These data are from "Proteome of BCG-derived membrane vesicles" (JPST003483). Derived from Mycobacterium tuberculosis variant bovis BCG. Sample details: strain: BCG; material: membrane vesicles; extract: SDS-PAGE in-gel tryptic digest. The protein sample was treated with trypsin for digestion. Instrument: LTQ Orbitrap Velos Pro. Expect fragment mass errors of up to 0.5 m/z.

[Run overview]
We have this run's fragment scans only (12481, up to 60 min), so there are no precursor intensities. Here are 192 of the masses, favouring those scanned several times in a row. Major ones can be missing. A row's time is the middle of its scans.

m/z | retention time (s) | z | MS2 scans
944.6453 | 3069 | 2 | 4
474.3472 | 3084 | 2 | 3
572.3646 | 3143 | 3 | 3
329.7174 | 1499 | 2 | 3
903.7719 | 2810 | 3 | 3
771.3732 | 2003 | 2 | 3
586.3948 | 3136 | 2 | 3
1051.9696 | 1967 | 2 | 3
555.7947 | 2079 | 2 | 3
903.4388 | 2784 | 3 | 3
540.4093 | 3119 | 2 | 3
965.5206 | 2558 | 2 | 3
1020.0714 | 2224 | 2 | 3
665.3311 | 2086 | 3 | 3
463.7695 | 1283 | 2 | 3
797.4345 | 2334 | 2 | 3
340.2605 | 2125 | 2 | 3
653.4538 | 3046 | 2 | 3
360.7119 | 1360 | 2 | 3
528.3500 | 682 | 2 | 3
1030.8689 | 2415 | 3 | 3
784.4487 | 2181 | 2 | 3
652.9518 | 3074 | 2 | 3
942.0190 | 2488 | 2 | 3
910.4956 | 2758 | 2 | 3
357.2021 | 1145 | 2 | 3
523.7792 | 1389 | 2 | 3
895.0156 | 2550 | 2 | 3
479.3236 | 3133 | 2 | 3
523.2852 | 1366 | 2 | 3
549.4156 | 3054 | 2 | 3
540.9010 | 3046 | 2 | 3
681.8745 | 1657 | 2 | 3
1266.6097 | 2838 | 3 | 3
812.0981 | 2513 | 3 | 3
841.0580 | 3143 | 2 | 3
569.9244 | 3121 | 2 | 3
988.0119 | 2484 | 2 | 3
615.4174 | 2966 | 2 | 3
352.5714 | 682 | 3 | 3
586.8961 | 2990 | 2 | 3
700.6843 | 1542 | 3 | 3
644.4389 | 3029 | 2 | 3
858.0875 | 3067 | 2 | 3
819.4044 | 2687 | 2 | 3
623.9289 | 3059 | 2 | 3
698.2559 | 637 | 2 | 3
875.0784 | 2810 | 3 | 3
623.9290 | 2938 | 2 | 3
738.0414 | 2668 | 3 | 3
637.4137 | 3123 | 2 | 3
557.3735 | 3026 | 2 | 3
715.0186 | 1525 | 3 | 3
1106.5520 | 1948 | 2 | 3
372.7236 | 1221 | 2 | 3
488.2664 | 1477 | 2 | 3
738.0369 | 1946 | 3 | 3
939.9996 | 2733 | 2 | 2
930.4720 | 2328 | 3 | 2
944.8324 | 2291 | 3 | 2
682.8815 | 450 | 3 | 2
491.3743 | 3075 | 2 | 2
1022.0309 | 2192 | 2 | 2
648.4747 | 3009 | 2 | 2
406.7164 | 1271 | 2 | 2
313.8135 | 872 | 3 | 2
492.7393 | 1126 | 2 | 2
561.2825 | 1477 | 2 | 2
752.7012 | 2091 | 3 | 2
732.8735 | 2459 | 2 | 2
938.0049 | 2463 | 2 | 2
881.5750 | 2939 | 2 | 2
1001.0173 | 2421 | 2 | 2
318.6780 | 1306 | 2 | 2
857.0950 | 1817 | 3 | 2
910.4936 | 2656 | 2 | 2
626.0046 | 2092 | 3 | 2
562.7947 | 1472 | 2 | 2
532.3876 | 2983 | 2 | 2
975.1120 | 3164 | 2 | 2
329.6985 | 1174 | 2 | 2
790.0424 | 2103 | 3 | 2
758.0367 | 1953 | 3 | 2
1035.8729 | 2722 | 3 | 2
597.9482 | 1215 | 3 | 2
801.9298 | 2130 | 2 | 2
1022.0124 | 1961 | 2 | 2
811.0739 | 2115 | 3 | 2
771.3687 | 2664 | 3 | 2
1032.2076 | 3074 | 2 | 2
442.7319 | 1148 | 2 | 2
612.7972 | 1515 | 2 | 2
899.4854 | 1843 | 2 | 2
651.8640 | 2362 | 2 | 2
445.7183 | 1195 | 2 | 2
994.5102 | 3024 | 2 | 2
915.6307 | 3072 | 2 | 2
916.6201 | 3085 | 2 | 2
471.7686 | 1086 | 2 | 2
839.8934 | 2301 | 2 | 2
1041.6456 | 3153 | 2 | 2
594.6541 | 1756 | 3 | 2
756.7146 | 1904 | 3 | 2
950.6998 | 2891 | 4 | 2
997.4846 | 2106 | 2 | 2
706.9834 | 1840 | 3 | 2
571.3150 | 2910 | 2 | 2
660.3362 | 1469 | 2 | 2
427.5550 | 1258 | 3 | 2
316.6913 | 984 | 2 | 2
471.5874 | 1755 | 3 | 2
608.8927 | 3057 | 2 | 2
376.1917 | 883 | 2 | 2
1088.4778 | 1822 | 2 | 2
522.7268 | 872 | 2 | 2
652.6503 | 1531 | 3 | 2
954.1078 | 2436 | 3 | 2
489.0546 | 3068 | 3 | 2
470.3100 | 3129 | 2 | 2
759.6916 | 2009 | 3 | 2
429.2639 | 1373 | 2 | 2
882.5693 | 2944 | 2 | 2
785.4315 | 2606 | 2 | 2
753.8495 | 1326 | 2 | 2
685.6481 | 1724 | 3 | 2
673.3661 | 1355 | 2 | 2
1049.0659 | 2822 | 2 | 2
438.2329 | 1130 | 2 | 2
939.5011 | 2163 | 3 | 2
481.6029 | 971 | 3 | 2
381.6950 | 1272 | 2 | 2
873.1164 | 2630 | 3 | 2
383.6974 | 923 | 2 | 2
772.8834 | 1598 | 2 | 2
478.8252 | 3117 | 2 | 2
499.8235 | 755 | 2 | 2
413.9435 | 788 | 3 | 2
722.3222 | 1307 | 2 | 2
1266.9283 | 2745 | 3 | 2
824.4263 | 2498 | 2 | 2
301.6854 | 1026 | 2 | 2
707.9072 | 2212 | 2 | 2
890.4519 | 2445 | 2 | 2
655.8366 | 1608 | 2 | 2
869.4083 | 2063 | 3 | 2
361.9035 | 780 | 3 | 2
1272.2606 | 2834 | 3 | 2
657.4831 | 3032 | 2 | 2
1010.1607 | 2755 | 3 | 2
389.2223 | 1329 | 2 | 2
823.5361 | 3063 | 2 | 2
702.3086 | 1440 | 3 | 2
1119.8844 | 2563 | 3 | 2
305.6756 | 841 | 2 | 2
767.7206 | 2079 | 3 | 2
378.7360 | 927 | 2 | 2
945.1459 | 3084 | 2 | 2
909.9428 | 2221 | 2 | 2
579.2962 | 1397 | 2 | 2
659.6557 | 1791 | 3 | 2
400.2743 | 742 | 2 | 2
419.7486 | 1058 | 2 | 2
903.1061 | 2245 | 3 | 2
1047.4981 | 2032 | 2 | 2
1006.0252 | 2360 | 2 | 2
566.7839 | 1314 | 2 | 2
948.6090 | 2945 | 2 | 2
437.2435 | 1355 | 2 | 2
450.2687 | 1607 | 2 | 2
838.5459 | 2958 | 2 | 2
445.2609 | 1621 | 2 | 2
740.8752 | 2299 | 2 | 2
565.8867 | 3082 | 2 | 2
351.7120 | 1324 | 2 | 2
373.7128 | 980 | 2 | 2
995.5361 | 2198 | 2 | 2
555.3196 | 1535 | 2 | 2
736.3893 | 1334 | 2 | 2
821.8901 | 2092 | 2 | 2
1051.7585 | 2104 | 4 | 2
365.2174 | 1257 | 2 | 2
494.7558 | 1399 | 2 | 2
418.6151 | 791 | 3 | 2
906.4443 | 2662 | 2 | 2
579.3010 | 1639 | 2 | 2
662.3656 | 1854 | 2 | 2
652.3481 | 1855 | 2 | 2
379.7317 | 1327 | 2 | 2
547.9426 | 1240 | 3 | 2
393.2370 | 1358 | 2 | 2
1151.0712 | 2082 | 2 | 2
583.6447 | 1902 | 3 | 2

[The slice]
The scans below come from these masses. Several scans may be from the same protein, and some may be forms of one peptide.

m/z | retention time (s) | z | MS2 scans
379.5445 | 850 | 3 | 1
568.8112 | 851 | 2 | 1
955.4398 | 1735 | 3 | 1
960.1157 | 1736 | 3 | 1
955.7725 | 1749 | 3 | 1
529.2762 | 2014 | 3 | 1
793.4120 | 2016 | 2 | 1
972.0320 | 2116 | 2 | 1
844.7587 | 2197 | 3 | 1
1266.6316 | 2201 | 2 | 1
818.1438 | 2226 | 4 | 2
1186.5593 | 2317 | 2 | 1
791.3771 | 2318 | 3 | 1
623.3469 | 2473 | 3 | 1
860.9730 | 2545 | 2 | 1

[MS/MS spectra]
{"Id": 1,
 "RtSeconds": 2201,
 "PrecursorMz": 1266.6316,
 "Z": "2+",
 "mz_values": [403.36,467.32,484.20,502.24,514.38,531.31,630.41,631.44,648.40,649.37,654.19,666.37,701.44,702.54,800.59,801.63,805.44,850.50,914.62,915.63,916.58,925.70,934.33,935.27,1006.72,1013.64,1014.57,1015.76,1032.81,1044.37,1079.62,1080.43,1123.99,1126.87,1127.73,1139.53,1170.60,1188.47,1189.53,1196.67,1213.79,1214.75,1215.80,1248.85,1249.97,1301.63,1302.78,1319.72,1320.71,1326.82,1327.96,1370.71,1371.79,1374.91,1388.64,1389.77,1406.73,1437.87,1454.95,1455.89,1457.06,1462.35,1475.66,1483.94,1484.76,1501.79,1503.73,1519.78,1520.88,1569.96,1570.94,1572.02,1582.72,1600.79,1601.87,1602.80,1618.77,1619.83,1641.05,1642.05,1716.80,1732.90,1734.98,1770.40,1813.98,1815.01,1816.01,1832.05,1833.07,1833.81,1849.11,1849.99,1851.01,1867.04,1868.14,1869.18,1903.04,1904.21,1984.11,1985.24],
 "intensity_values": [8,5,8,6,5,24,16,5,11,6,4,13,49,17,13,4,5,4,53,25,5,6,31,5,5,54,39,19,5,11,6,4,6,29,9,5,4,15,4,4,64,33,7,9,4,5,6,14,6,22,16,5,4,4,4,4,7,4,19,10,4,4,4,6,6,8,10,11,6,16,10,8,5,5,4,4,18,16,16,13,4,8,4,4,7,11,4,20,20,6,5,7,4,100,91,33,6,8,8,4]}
Top candidate: SAESAGYPEADQLSIVNVAVQVER (very strong)
Source protein: carbonic anhydrase (DSJ38_13015, A0AB73YL74)
Peak assignments: 403.36 is y3, 514.38 is y4-NH3, 531.31 is y4, 630.41 is y5, 631.44 is y5 isotope, 648.40 is b7-H2O, 666.37 is b7, 701.44 is y6, 702.54 is y6 isotope, 800.59 is y7, 801.63 is y7 isotope, 914.62 is y8, 915.63 is y8 isotope, 934.33 is y17++, 1013.64 is y9, 1014.57 is y9 isotope, 1044.37 is y19++, 1079.62 is y20++, 1126.87 is y10, 1127.73 is y10 isotope, 1188.47 is b12-H2O, 1196.67 is y11-NH3, 1213.79 is y11, 1214.75 is y11 isotope, 1301.63 is b13-H2O, 1319.72 is b13, 1320.71 is b13 isotope, 1326.82 is y12, 1327.96 is y12 isotope, 1388.64 is b14-H2O, 1389.77 is b14-NH3, 1406.73 is b14, 1437.87 is y13-NH3, 1454.95 is y13, 1455.89 is y13 isotope, 1501.79 is b15-H2O, 1519.78 is b15, 1520.88 is b15 isotope, 1569.96 is y14, 1570.94 is y14 isotope, 1600.79 is b16-H2O, 1618.77 is b16, 1619.83 is b16 isotope, 1641.05 is y15, 1642.05 is y15 isotope, 1732.90 is b17, 1813.98 is b18-H2O, 1815.01 is b18-NH3, 1816.01 is b18-NH3 isotope, 1832.05 is b18, 1833.07 is b18 isotope, 1849.11 is y17-H2O, 1849.99 is y17-NH3, 1851.01 is y17-NH3 isotope, 1867.04 is y17, 1868.14 is y17 isotope, 1903.04 is b19, 1904.21 is b19 isotope, 1984.11 is b20-H2O, 1985.24 is b20-H2O isotope

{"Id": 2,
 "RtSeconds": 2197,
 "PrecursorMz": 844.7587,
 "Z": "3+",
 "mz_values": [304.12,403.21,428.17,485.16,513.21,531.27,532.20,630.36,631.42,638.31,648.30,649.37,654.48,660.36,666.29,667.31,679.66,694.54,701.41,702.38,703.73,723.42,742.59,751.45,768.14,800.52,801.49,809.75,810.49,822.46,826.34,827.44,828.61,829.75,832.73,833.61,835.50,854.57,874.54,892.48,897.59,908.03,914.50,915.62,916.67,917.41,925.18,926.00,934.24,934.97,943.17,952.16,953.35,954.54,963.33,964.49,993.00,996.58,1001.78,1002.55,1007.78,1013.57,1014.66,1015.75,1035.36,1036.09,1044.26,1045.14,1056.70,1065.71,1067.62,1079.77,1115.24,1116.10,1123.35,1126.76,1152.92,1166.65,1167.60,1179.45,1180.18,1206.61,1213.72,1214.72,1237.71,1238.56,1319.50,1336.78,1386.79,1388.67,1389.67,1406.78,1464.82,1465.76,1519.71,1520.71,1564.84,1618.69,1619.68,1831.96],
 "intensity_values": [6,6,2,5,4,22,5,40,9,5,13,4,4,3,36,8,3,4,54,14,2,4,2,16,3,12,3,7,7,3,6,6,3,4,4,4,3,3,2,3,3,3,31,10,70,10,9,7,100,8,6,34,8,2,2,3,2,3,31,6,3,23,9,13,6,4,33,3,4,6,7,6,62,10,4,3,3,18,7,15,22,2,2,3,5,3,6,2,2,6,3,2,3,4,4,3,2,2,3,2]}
Same neutral mass as scan 1, at another charge and at about the same time. The peaks in common include scan 1's y7, y8, y9, y10, y11, y17++, y19++ and y20++.
Top candidate: SAESAGYPEADQLSIVNVAVQVER (very strong)
Source protein: carbonic anhydrase (DSJ38_13015, A0AB73YL74)
Peak assignments: 304.12 is y2, 403.21 is y3, 428.17 is b5-H2O, 485.16 is b6-H2O, 531.27 is y4, 532.20 is y4 isotope, 630.36 is y5, 631.42 is y5 isotope, 638.31 is a7, 648.30 is b7-H2O, 649.37 is b7-H2O isotope, 660.36 is b13++, 666.29 is b7, 667.31 is b7 isotope, 701.41 is y6, 702.38 is y6 isotope, 751.45 is b15-H2O++, 800.52 is y7, 801.49 is y7 isotope, 892.48 is b9, 914.50 is y8, 915.62 is y8 isotope, 916.67 is b18++, 925.18 is y17-H2O++, 934.24 is y17++, 952.16 is b19++, 963.33 is b10, 996.58 is y9-NH3, 1001.78 is b20++, 1013.57 is y9, 1014.66 is y9 isotope, 1015.75 is y18++, 1044.26 is y19++, 1065.71 is b21++, 1079.77 is y20++, 1115.24 is b22++, 1126.76 is y10, 1179.45 is b23++, 1206.61 is b12, 1213.72 is y11, 1319.50 is b13, 1519.71 is b15, 1520.71 is b15 isotope, 1618.69 is b16, 1831.96 is b18

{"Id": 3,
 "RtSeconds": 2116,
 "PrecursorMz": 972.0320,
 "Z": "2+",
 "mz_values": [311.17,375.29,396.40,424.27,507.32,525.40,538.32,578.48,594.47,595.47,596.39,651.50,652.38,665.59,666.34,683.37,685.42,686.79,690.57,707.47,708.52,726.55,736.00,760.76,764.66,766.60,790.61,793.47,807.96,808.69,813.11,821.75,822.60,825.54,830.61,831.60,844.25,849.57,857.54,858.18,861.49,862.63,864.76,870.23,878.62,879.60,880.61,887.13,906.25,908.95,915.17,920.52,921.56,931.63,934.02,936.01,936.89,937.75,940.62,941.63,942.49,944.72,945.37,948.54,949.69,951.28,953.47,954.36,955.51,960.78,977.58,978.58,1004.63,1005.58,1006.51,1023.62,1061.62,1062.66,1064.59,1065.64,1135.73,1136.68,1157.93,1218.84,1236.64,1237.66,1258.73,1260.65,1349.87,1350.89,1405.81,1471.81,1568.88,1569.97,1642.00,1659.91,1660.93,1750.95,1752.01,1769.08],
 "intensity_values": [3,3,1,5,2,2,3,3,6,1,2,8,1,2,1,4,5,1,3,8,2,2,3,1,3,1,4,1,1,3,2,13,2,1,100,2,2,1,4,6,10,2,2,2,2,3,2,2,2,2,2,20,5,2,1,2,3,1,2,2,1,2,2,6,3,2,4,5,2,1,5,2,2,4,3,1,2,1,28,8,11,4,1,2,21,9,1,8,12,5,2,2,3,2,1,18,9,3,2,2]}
Top candidate: (+57.02)-ILPNVITASGPGDLYTVR (moderate)
Source protein: carbonic anhydrase (DSJ38_13015, A0AB73YL74), if the peptide is right
Peak assignments: 375.29 is y3, 538.32 is y4, 594.47 is b5, 595.47 is b5 isotope, 651.50 is y5, 652.38 is y5 isotope, 690.57 is b6-NH3, 707.47 is b6, 708.52 is b6 isotope, 790.61 is b7-H2O, 808.69 is b7, 821.75 is y16-H2O++, 830.61 is y16++, 861.49 is b8-H2O, 879.60 is b8, 880.61 is b8 isotope, 887.13 is y17++, 920.52 is y8, 921.56 is y8 isotope, 948.54 is b9-H2O, 977.58 is y9, 978.58 is y9 isotope, 1005.58 is b10-H2O, 1006.51 is b10-H2O isotope, 1064.59 is y10, 1065.64 is y10 isotope, 1135.73 is y11, 1136.68 is y11 isotope, 1236.64 is y12, 1237.66 is y12 isotope, 1349.87 is y13, 1350.89 is y13 isotope, 1568.88 is b15, 1569.97 is b15 isotope, 1659.91 is y16, 1660.93 is y16 isotope, 1750.95 is b17-H2O

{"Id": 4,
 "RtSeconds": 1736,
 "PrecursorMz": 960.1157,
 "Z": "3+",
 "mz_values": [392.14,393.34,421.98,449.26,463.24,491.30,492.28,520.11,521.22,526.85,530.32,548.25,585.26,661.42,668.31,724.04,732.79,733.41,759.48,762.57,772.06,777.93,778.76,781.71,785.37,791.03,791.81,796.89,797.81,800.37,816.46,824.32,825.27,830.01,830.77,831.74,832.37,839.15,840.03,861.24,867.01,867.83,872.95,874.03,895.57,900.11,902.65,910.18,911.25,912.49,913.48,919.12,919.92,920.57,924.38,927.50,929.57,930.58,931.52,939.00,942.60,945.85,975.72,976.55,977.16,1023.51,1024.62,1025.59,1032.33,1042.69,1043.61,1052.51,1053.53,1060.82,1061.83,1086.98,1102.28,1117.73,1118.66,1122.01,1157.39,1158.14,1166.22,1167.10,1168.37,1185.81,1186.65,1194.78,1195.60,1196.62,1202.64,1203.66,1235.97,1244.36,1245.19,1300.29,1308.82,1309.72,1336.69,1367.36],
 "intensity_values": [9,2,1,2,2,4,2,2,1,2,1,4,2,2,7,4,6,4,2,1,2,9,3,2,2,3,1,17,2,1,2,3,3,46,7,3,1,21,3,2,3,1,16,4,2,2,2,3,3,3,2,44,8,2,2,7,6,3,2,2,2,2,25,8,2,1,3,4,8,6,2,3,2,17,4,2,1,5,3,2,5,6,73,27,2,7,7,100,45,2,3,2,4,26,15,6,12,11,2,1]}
Top candidate: VYEVGPNGIIC(+57.02)PDEPADRPVDHE(+14.02)SAQ (moderate) / VYEVGPNGIIC(+57.02)PDEPADR(+14.02)PVDHESAQ (very weak)
These differ only in where the modification sits.
Source protein: carbonic anhydrase (DSJ38_13015, A0AB73YL74), if the peptide is right
Peak assignments (first sequence): 392.14 is b3, 491.30 is b4, 492.28 is b4 isotope, 548.25 is b5, 732.79 is y13++, 759.48 is b7, 777.93 is y21+++, 796.89 is y22+++, 816.46 is b8, 830.01 is y23+++, 839.15 is y15++, 872.95 is y24+++, 919.12 is y16++, 929.57 is b9, 930.58 is b9 isotope, 975.72 is y17++, 1024.62 is b10-H2O, 1025.59 is b10-NH3, 1042.69 is b10, 1043.61 is b10 isotope, 1052.51 is y9, 1053.53 is y9 isotope, 1060.82 is y19++, 1117.73 is y20++, 1166.22 is y21++, 1194.78 is y22++, 1202.64 is b11, 1203.66 is b11 isotope, 1244.36 is y23++, 1308.82 is y24++

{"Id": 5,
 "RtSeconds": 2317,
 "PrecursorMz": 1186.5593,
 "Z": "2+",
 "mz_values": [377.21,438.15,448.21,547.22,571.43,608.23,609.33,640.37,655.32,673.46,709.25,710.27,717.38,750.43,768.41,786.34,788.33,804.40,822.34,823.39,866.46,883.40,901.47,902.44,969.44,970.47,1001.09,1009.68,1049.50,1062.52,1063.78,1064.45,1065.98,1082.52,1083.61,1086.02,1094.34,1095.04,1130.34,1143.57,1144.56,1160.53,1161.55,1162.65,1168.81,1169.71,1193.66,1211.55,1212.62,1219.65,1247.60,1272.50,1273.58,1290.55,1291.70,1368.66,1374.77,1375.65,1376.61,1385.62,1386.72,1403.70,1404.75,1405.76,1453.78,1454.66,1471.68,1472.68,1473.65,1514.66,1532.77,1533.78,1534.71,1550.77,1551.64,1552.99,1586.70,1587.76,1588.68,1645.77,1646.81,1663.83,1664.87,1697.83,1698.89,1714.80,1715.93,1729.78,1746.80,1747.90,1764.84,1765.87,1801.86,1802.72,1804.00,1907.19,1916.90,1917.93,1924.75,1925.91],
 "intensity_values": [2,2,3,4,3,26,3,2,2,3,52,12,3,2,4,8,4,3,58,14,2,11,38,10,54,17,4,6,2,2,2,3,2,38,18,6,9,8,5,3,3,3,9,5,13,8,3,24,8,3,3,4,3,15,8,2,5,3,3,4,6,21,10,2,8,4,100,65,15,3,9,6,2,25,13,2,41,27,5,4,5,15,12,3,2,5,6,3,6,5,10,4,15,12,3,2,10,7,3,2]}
Top candidate: IAGLTDSQDPYELFLTC(+57.02)ADSR (very strong)
Source protein: carbonic anhydrase (DSJ38_13015, A0AB73YL74)
Peak assignments: 377.21 is y3, 448.21 is y4, 571.43 is b6, 608.23 is y5, 609.33 is y5 isotope, 640.37 is b7-H2O, 709.25 is y6, 710.27 is y6 isotope, 768.41 is b8-H2O, 786.34 is b8, 804.40 is y7-H2O, 822.34 is y7, 823.39 is y7 isotope, 883.40 is b9-H2O, 901.47 is b9, 902.44 is b9 isotope, 969.44 is y8, 970.47 is y8 isotope, 1064.45 is y9-H2O, 1065.98 is y18++, 1082.52 is y9, 1083.61 is y9 isotope, 1143.57 is b11-H2O, 1144.56 is b11-NH3, 1161.55 is b11, 1162.65 is b11 isotope, 1211.55 is y10, 1212.62 is y10 isotope, 1272.50 is b12-H2O, 1290.55 is b12, 1291.70 is b12 isotope, 1374.77 is y11, 1385.62 is b13-H2O, 1386.72 is b13-NH3, 1403.70 is b13, 1404.75 is b13 isotope, 1471.68 is y12, 1472.68 is y12 isotope, 1532.77 is b14-H2O, 1550.77 is b14, 1551.64 is b14 isotope, 1586.70 is y13, 1587.76 is y13 isotope, 1645.77 is b15-H2O, 1646.81 is b15-NH3, 1663.83 is b15, 1664.87 is b15 isotope, 1697.83 is y14-NH3, 1698.89 is y14-NH3 isotope, 1714.80 is y14, 1715.93 is y14 isotope, 1746.80 is b16-H2O, 1764.84 is b16, 1765.87 is b16 isotope, 1801.86 is y15, 1802.72 is y15 isotope, 1916.90 is y16, 1917.93 is y16 isotope, 1924.75 is b17, 1925.91 is b17 isotope

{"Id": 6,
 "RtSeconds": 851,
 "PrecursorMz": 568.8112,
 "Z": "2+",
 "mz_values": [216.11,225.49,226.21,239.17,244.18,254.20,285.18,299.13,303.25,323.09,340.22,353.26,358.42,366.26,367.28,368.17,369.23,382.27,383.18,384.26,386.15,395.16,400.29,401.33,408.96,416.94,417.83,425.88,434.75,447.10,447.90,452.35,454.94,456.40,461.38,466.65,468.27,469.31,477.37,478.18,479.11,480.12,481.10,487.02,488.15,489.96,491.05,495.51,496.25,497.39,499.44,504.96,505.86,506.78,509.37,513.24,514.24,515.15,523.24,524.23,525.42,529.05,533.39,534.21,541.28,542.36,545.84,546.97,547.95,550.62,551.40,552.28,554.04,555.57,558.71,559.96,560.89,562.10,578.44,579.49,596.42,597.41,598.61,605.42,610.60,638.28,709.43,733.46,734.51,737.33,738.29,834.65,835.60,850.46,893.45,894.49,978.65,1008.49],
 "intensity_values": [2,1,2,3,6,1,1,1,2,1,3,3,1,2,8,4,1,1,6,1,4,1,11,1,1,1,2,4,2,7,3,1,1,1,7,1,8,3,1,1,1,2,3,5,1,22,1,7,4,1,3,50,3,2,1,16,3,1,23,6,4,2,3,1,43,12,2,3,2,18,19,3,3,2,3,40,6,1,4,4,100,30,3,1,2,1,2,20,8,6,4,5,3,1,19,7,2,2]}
Top candidate: SAGSTHPVRPK (very strong)
Source protein: Integral membrane protein (ERS007741_02969, A0A5R1ZBL1)
Peak assignments: 216.11 is b3, 226.21 is y2-H2O, 244.18 is y2, 303.25 is b4, 367.28 is y6++, 386.15 is b5-H2O, 400.29 is y3, 401.33 is y3 isotope, 489.96 is y9++, 499.44 is y4, 513.24 is a6, 523.24 is b6-H2O, 524.23 is b6-H2O isotope, 541.28 is b6, 542.36 is b6 isotope, 559.96 is p-H2O++, 596.42 is y5, 597.41 is y5 isotope, 733.46 is y6, 734.51 is y6 isotope, 737.33 is b8, 738.29 is b8 isotope, 834.65 is y7, 835.60 is y7 isotope, 893.45 is b9, 894.49 is b9 isotope, 978.65 is y9

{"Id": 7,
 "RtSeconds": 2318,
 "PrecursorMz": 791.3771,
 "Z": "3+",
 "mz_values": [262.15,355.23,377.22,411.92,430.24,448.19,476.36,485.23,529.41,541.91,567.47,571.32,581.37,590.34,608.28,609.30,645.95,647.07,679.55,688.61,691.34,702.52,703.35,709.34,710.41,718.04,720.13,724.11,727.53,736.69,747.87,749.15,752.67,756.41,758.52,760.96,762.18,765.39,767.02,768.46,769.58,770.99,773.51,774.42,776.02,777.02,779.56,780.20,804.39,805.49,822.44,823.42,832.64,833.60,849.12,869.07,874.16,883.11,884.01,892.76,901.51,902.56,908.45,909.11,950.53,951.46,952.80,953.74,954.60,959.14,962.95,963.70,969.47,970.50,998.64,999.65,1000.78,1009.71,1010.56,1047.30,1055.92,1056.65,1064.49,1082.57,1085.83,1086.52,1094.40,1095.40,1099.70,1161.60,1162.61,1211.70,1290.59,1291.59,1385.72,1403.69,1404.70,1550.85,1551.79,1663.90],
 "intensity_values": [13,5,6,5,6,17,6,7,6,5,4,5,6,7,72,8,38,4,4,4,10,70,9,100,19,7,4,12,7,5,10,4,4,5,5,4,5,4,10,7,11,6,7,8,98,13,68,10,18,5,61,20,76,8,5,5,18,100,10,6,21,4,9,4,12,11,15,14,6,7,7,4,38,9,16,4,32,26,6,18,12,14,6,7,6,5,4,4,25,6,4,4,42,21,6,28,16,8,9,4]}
The same neutral mass as scan 5, at another charge and at about the same time. The peaks in common include that scan's y3, y4, y5, y6, y7, y8, y9 and y10.
Top candidate: IAGLTDSQDPYELFLTC(+57.02)ADSR (very strong)
Source protein: carbonic anhydrase (DSJ38_13015, A0AB73YL74)
Peak assignments: 262.15 is y2, 355.23 is b4, 377.22 is y3, 411.92 is y7++, 430.24 is y4-H2O, 448.19 is y4, 485.23 is y8++, 541.91 is y9++, 571.32 is b6, 581.37 is b11++, 590.34 is y5-H2O, 608.28 is y5, 609.30 is y5 isotope, 645.95 is b12++, 691.34 is y6-H2O, 702.52 is b13++, 709.34 is y6, 710.41 is y6 isotope, 767.02 is b14-H2O++, 768.46 is b8-H2O, 776.02 is b14++, 804.39 is y7-H2O, 805.49 is y7-H2O isotope, 822.44 is y7, 823.42 is y7 isotope, 832.64 is b15++, 874.16 is b16-H2O++, 883.11 is b16++, 901.51 is b9 or y15++, 959.14 is y16++, 962.95 is b17++, 969.47 is y8, 970.50 is y8 isotope, 998.64 is b18++ or b10, 1009.71 is y17++, 1047.30 is b19-H2O++, 1055.92 is b19++, 1064.49 is y9-H2O, 1082.57 is y9, 1099.70 is b20++, 1161.60 is b11, 1162.61 is b11 isotope, 1211.70 is y10, 1290.59 is b12, 1291.59 is b12 isotope, 1385.72 is b13-H2O, 1403.69 is b13, 1404.70 is b13 isotope, 1550.85 is b14, 1551.79 is b14 isotope, 1663.90 is b15

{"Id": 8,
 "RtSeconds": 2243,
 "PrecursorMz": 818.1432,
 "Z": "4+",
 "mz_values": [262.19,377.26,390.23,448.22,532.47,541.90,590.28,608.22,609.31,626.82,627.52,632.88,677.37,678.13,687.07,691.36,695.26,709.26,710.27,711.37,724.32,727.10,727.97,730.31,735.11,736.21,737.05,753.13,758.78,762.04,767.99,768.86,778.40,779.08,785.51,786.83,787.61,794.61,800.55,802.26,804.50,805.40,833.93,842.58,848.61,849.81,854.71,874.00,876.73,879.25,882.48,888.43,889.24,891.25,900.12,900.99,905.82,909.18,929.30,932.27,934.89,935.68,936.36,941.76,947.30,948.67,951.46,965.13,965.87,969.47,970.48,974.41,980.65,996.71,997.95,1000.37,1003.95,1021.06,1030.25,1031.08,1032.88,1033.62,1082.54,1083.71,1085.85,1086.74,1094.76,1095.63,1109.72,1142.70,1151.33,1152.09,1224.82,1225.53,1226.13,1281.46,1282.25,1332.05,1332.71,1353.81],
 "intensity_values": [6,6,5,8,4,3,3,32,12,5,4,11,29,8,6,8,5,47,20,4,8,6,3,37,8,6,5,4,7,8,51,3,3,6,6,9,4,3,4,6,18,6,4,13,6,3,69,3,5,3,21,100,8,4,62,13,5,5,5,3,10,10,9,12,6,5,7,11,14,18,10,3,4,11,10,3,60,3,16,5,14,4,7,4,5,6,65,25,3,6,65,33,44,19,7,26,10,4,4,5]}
Compared with scan 7, this peptide measures about 897.43 Da heavier. The peaks in common include that scan's y2, y3, y4, y5, y6 and y8. Shifted by that mass, divided by the ion's charge: that scan's b11++ to 1030.25 (b20++ here), b13++ to 1151.33 (b22++ here), b14++ to 1224.82 (b23++ here), b15++ to 1281.46 (b24++ here).
Top candidate: N(+0.98)GAAVLHPHIAGLTDSQDPYELFLTC(+57.02)ADSR (strong)
Source protein: carbonic anhydrase (DSJ38_13015, A0AB73YL74)
Peak assignments: 262.19 is y2, 377.26 is y3, 448.22 is y4, 590.28 is y5-H2O, 608.22 is y5, 609.31 is y5 isotope, 632.88 is b19+++, 677.37 is b14++, 691.36 is y6-H2O, 709.26 is y6, 710.27 is y6 isotope, 730.31 is b21+++, 735.11 is b15++, 767.99 is b22+++, 778.40 is b16++, 804.50 is y7-H2O, 842.58 is b17++, 854.71 is b24+++, 888.43 is b25+++, 900.12 is b18++, 941.76 is b26+++, 948.67 is b19++, 951.46 is y8-H2O, 965.13 is b27+++, 969.47 is y8, 970.48 is y8 isotope, 1030.25 is b20++, 1094.76 is y19++ or b21++, 1151.33 is b22++, 1224.82 is b23++, 1281.46 is b24++, 1353.81 is b14

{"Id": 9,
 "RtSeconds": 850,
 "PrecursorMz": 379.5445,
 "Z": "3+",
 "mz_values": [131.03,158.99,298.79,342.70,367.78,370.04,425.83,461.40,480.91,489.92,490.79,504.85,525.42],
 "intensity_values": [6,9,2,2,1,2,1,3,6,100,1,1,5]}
Top candidate: SAGSTHPVRPK (strong)
Source protein: Integral membrane protein (ERS007741_02969, A0A5R1ZBL1)
Peak assignments: 131.03 is a2, 158.99 is b2, 461.40 is y8++, 480.91 is y9-H2O++, 489.92 is y9++, 525.42 is y10++

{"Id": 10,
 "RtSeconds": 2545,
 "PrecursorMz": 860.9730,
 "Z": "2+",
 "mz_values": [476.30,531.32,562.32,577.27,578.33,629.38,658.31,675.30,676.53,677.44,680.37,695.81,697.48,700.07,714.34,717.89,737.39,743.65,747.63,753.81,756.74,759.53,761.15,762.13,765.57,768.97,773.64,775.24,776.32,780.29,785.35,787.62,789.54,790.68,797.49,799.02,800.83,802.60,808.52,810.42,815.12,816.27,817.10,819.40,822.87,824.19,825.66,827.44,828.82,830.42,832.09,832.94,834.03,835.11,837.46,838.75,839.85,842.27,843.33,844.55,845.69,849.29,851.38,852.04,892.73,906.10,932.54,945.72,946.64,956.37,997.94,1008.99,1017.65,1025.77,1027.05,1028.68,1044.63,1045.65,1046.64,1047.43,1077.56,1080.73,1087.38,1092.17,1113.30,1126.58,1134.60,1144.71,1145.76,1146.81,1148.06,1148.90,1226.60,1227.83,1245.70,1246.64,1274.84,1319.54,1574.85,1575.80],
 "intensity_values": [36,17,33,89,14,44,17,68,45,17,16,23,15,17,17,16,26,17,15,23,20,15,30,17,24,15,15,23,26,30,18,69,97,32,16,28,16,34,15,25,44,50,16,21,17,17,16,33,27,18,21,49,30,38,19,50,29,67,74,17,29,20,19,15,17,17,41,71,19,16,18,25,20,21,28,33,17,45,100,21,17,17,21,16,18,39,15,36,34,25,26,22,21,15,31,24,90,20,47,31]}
Top candidate: unassigned

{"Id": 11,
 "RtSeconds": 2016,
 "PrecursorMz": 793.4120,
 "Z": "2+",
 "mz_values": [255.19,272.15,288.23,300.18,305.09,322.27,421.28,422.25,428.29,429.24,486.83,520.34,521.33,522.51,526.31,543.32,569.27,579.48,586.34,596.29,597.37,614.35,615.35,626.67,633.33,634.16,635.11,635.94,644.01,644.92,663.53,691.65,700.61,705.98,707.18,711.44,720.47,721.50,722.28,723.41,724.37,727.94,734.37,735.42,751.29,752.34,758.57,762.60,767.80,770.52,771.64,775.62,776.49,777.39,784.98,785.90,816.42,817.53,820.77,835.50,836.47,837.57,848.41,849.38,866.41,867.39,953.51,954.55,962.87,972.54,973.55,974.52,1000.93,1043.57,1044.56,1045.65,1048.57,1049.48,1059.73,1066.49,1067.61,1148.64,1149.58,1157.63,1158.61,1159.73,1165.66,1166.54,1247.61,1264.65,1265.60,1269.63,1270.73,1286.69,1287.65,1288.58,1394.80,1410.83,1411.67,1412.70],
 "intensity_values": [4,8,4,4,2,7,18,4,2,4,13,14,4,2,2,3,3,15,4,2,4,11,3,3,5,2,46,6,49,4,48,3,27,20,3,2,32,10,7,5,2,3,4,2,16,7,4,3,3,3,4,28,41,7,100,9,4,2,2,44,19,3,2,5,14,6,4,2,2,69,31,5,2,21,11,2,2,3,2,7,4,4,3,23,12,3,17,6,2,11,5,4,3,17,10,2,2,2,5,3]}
Top candidate: WLENAHDSLVVFR (very strong)
Source protein: carbonic anhydrase (DSJ38_13015, A0AB73YL74)
Peak assignments: 272.15 is a2, 300.18 is b2, 322.27 is y2, 421.28 is y3, 422.25 is y3 isotope, 429.24 is b3, 486.83 is y8++, 520.34 is y4, 521.33 is y4 isotope, 526.31 is b4-NH3, 543.32 is b4, 579.48 is y10++, 586.34 is a5, 596.29 is b5-H2O, 597.37 is b5-NH3, 614.35 is b5, 633.33 is y5, 634.16 is y5 isotope, 644.01 is y11++, 700.61 is y12++, 720.47 is y6, 721.50 is y6 isotope, 734.37 is b6-NH3, 751.29 is b6, 752.34 is b6 isotope, 835.50 is y7, 836.47 is y7 isotope, 848.41 is b7-H2O, 849.38 is b7-NH3, 866.41 is b7, 867.39 is b7 isotope, 953.51 is b8, 972.54 is y8, 973.55 is y8 isotope, 1043.57 is y9, 1044.56 is y9 isotope, 1048.57 is b9-H2O, 1049.48 is b9-NH3, 1066.49 is b9, 1067.61 is b9 isotope, 1148.64 is b10-NH3, 1149.58 is b10-NH3 isotope, 1157.63 is y10, 1158.61 is y10 isotope, 1165.66 is b10, 1166.54 is b10 isotope, 1247.61 is b11-NH3, 1264.65 is b11, 1265.60 is b11 isotope, 1269.63 is y11-NH3, 1270.73 is y11-NH3 isotope, 1286.69 is y11, 1287.65 is y11 isotope, 1394.80 is b12-NH3, 1411.67 is b12, 1412.70 is b12 isotope

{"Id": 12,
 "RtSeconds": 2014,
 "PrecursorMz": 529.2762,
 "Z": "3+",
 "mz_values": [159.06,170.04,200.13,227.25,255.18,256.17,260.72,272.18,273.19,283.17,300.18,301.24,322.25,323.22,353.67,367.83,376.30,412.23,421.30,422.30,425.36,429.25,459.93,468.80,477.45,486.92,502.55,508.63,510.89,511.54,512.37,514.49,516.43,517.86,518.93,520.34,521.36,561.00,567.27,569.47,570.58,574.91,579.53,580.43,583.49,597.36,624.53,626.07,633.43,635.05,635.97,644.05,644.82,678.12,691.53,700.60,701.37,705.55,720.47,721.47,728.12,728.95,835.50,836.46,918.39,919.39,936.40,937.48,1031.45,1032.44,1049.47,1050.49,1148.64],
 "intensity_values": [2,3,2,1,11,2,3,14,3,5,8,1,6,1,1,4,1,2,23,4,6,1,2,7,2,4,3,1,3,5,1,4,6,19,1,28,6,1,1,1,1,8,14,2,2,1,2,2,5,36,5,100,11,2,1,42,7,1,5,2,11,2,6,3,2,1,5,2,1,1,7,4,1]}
Same neutral mass as scan 11, in a different charge state and at about the same time. Shared peaks include that scan's y4, y5, y6, y7, y8++, y10++, y11++ and y12++.
Top candidate: WLENAHDSLVVFR (very strong)
Source protein: carbonic anhydrase (DSJ38_13015, A0AB73YL74)
Peak assignments: 260.72 is y4++, 272.18 is a2, 300.18 is b2, 322.25 is y2, 421.30 is y3, 422.30 is y3 isotope, 486.92 is y8++, 520.34 is y4, 521.36 is y4 isotope, 579.53 is y10++, 583.49 is b10++, 633.43 is y5, 635.05 is y11-H2O++, 644.05 is y11++, 700.60 is y12++, 720.47 is y6, 721.47 is y6 isotope, 835.50 is y7, 836.46 is y7 isotope, 936.40 is b8-NH3, 937.48 is b8-NH3 isotope, 1049.47 is b9-NH3, 1050.49 is b9-NH3 isotope

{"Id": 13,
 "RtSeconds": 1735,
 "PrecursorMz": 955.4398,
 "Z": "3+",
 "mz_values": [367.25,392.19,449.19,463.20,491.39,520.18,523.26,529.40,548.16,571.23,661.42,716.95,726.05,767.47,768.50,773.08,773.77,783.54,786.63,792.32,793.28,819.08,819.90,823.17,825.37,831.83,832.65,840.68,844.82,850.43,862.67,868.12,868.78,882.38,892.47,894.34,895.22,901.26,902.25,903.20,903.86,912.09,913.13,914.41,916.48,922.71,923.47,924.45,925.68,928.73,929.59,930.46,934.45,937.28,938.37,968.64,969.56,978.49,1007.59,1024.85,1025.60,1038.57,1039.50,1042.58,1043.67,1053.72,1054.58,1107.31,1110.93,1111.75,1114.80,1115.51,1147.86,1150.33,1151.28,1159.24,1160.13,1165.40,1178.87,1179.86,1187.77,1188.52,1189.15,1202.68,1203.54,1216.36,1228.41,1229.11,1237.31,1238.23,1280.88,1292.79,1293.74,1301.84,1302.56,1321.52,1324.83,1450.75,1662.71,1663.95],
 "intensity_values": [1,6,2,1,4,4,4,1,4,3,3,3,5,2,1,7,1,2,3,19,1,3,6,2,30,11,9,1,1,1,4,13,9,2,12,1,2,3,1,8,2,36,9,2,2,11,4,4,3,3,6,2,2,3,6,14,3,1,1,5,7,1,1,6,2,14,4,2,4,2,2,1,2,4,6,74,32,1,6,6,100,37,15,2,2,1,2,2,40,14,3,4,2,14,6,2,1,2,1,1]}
Top candidate: VYEVGPNGIIC(+57.02)PDEPADRPVDHESAQ (very strong)
Source protein: carbonic anhydrase (DSJ38_13015, A0AB73YL74)
Peak assignments: 392.19 is b3, 491.39 is b4, 548.16 is b5, 571.23 is y5, 661.42 is y12++, 726.05 is y13++, 792.32 is y22+++, 825.37 is y23+++, 831.83 is y15++, 868.12 is y24+++, 912.09 is y16++, 922.71 is y25+++, 929.59 is b9, 930.46 is b9 isotope, 968.64 is y17++, 1042.58 is b10, 1043.67 is b10 isotope, 1053.72 is y19++, 1159.24 is y21++, 1187.77 is y22++, 1202.68 is b11, 1203.54 is b11 isotope, 1237.31 is y23++, 1280.88 is b23++, 1301.84 is y24++, 1321.52 is y12, 1450.75 is y13

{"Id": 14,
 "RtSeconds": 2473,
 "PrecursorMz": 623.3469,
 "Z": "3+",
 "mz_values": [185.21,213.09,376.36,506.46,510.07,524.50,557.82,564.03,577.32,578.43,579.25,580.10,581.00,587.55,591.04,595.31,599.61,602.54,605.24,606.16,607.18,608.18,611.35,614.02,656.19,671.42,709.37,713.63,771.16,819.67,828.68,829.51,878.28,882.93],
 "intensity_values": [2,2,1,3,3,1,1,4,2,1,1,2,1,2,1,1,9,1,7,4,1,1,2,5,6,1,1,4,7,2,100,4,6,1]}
Top candidate: LVDDDLADLFLPRPLR (very strong)
Source protein: S-adenosyl-L-methionine-dependent methyltransferase (A4S10_02876, A0A045HDJ9)
Peak assignments: 213.09 is b2, 506.46 is y8++, 564.03 is y9++, 599.61 is y10++, 656.19 is y11++, 713.63 is y12++, 771.16 is y13++, 819.67 is y14-H2O++, 828.68 is y14++, 878.28 is y15++

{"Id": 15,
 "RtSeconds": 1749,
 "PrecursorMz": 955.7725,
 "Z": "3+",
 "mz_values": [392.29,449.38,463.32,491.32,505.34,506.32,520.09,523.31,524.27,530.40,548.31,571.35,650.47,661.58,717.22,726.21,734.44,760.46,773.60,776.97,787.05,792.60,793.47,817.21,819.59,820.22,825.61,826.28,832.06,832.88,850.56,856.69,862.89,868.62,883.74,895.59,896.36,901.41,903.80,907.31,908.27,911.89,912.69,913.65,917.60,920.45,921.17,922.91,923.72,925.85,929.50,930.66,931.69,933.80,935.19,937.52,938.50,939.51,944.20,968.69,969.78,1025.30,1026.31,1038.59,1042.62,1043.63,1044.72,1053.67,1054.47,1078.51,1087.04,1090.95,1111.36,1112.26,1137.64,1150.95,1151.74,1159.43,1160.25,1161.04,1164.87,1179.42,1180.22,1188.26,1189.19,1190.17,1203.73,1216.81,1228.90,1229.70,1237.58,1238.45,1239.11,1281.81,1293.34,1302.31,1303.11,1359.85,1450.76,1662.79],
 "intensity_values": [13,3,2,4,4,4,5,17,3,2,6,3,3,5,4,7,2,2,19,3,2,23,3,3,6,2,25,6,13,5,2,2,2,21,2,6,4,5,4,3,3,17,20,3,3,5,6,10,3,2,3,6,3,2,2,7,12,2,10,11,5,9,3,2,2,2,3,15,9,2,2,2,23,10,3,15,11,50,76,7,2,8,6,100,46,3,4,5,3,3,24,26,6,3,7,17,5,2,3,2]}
Against scan 13, the neutral mass is about 1.00 Da heavier. The peaks in common include that scan's y19++, y21++, y22++, y22+++, y23++, y23+++, y24++ and y25+++.
Top candidate: VYEVGPN(+0.98)GIIC(+57.02)PDEPADRPVDHESAQ (very strong)
Source protein: carbonic anhydrase (DSJ38_13015, A0AB73YL74)
Peak assignments: 392.29 is b3, 491.32 is b4, 548.31 is b5, 571.35 is y5, 760.46 is b7, 792.60 is y22+++, 825.61 is y23+++, 832.06 is y15++, 868.62 is y24+++, 911.89 is y16++, 922.91 is y25+++, 968.69 is y17++, 1025.30 is y18++, 1038.59 is y9, 1043.63 is b10, 1053.67 is y19++, 1111.36 is y20++, 1150.95 is y21-H2O++ or y21-NH3++, 1159.43 is y21++, 1179.42 is y22-H2O++ or y22-NH3++, 1188.26 is y22++, 1203.73 is b11, 1216.81 is b22++, 1237.58 is y23++, 1302.31 is y24++, 1450.76 is y13, 1662.79 is y15

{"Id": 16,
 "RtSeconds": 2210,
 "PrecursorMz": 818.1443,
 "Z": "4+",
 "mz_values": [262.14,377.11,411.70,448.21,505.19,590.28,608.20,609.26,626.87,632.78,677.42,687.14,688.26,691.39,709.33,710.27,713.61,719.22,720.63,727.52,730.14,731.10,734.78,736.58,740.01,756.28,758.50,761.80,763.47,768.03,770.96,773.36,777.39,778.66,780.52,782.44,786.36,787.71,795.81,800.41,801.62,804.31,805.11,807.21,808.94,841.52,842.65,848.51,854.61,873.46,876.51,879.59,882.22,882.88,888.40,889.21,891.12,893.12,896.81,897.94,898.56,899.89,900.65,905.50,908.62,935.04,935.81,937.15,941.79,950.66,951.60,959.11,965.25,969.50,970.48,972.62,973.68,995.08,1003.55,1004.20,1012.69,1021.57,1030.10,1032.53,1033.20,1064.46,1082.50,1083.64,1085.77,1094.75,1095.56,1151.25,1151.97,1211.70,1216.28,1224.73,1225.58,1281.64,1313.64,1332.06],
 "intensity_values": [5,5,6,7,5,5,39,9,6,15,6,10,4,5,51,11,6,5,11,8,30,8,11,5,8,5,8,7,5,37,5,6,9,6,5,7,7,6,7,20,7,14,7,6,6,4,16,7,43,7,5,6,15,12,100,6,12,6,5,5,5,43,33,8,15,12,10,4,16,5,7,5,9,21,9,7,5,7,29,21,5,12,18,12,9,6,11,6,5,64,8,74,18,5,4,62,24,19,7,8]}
The same precursor as scan 8. The peaks in common include scan 8's b26+++, b27+++, y2, y3, y4, y5, y6 and y8.
Top candidate: N(+0.98)GAAVLHPHIAGLTDSQDPYELFLTC(+57.02)ADSR (strong)
Source protein: carbonic anhydrase (DSJ38_13015, A0AB73YL74)
Peak assignments: 262.14 is y2, 377.11 is y3, 448.21 is y4, 590.28 is y5-H2O, 608.20 is y5, 609.26 is y5 isotope, 632.78 is b19+++, 687.14 is b20+++, 691.39 is y6-H2O, 709.33 is y6, 710.27 is y6 isotope, 734.78 is b15++, 768.03 is b22+++, 778.66 is b16++, 804.31 is y7-H2O, 805.11 is y7-H2O isotope, 842.65 is b17++, 854.61 is b24+++, 888.40 is b25+++, 891.12 is b18-H2O++, 898.56 is b9, 899.89 is b18++, 941.79 is b26+++, 959.11 is y16++, 965.25 is b27+++, 969.50 is y8, 970.48 is y8 isotope, 1003.55 is b28+++ or y27-H2O+++, 1030.10 is b20++, 1082.50 is y9 or b11, 1094.75 is y19++ or b21++, 1151.25 is b22++, 1211.70 is y10, 1224.73 is b23++, 1332.06 is b25++

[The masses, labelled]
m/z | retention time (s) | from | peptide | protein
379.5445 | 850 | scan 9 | SAGSTHPVRPK | Integral membrane protein (A0A5R1ZBL1)
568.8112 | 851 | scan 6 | SAGSTHPVRPK | Integral membrane protein (A0A5R1ZBL1)
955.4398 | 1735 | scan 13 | VYEVGPNGIIC(+57.02)PDEPADRPVDHESAQ | carbonic anhydrase (A0AB73YL74)
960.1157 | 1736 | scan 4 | VYEVGPNGIIC(+57.02)PDEPADRPVDHE(+14.02)SAQ (uncertain) | carbonic anhydrase (A0AB73YL74), if the peptide is right
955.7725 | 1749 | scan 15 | VYEVGPN(+0.98)GIIC(+57.02)PDEPADRPVDHESAQ | carbonic anhydrase (A0AB73YL74)
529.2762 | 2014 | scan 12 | WLENAHDSLVVFR | carbonic anhydrase (A0AB73YL74)
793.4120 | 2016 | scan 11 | WLENAHDSLVVFR | carbonic anhydrase (A0AB73YL74)
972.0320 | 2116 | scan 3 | (+57.02)-ILPNVITASGPGDLYTVR (uncertain) | carbonic anhydrase (A0AB73YL74), if the peptide is right
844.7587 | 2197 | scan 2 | SAESAGYPEADQLSIVNVAVQVER | carbonic anhydrase (A0AB73YL74)
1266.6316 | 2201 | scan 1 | SAESAGYPEADQLSIVNVAVQVER | carbonic anhydrase (A0AB73YL74)
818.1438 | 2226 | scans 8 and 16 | N(+0.98)GAAVLHPHIAGLTDSQDPYELFLTC(+57.02)ADSR | carbonic anhydrase (A0AB73YL74)
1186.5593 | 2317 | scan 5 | IAGLTDSQDPYELFLTC(+57.02)ADSR | carbonic anhydrase (A0AB73YL74)
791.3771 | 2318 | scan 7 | IAGLTDSQDPYELFLTC(+57.02)ADSR | carbonic anhydrase (A0AB73YL74)
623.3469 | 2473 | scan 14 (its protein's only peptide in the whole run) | LVDDDLADLFLPRPLR | S-adenosyl-L-methionine-dependent methyltransferase (A0A045HDJ9) (rests on one peptide)
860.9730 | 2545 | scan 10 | no label | -

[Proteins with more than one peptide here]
- Scans 1, 2, 5, 7, 8, 11, 12, 13, 15 and 16: 5 peptides of carbonic anhydrase (DSJ38_13015, A0AB73YL74). These scans cover residues 559-588, 666-678, 686-709 and 739-764 of its 764 residues. Scans 3 and 4 may belong here too.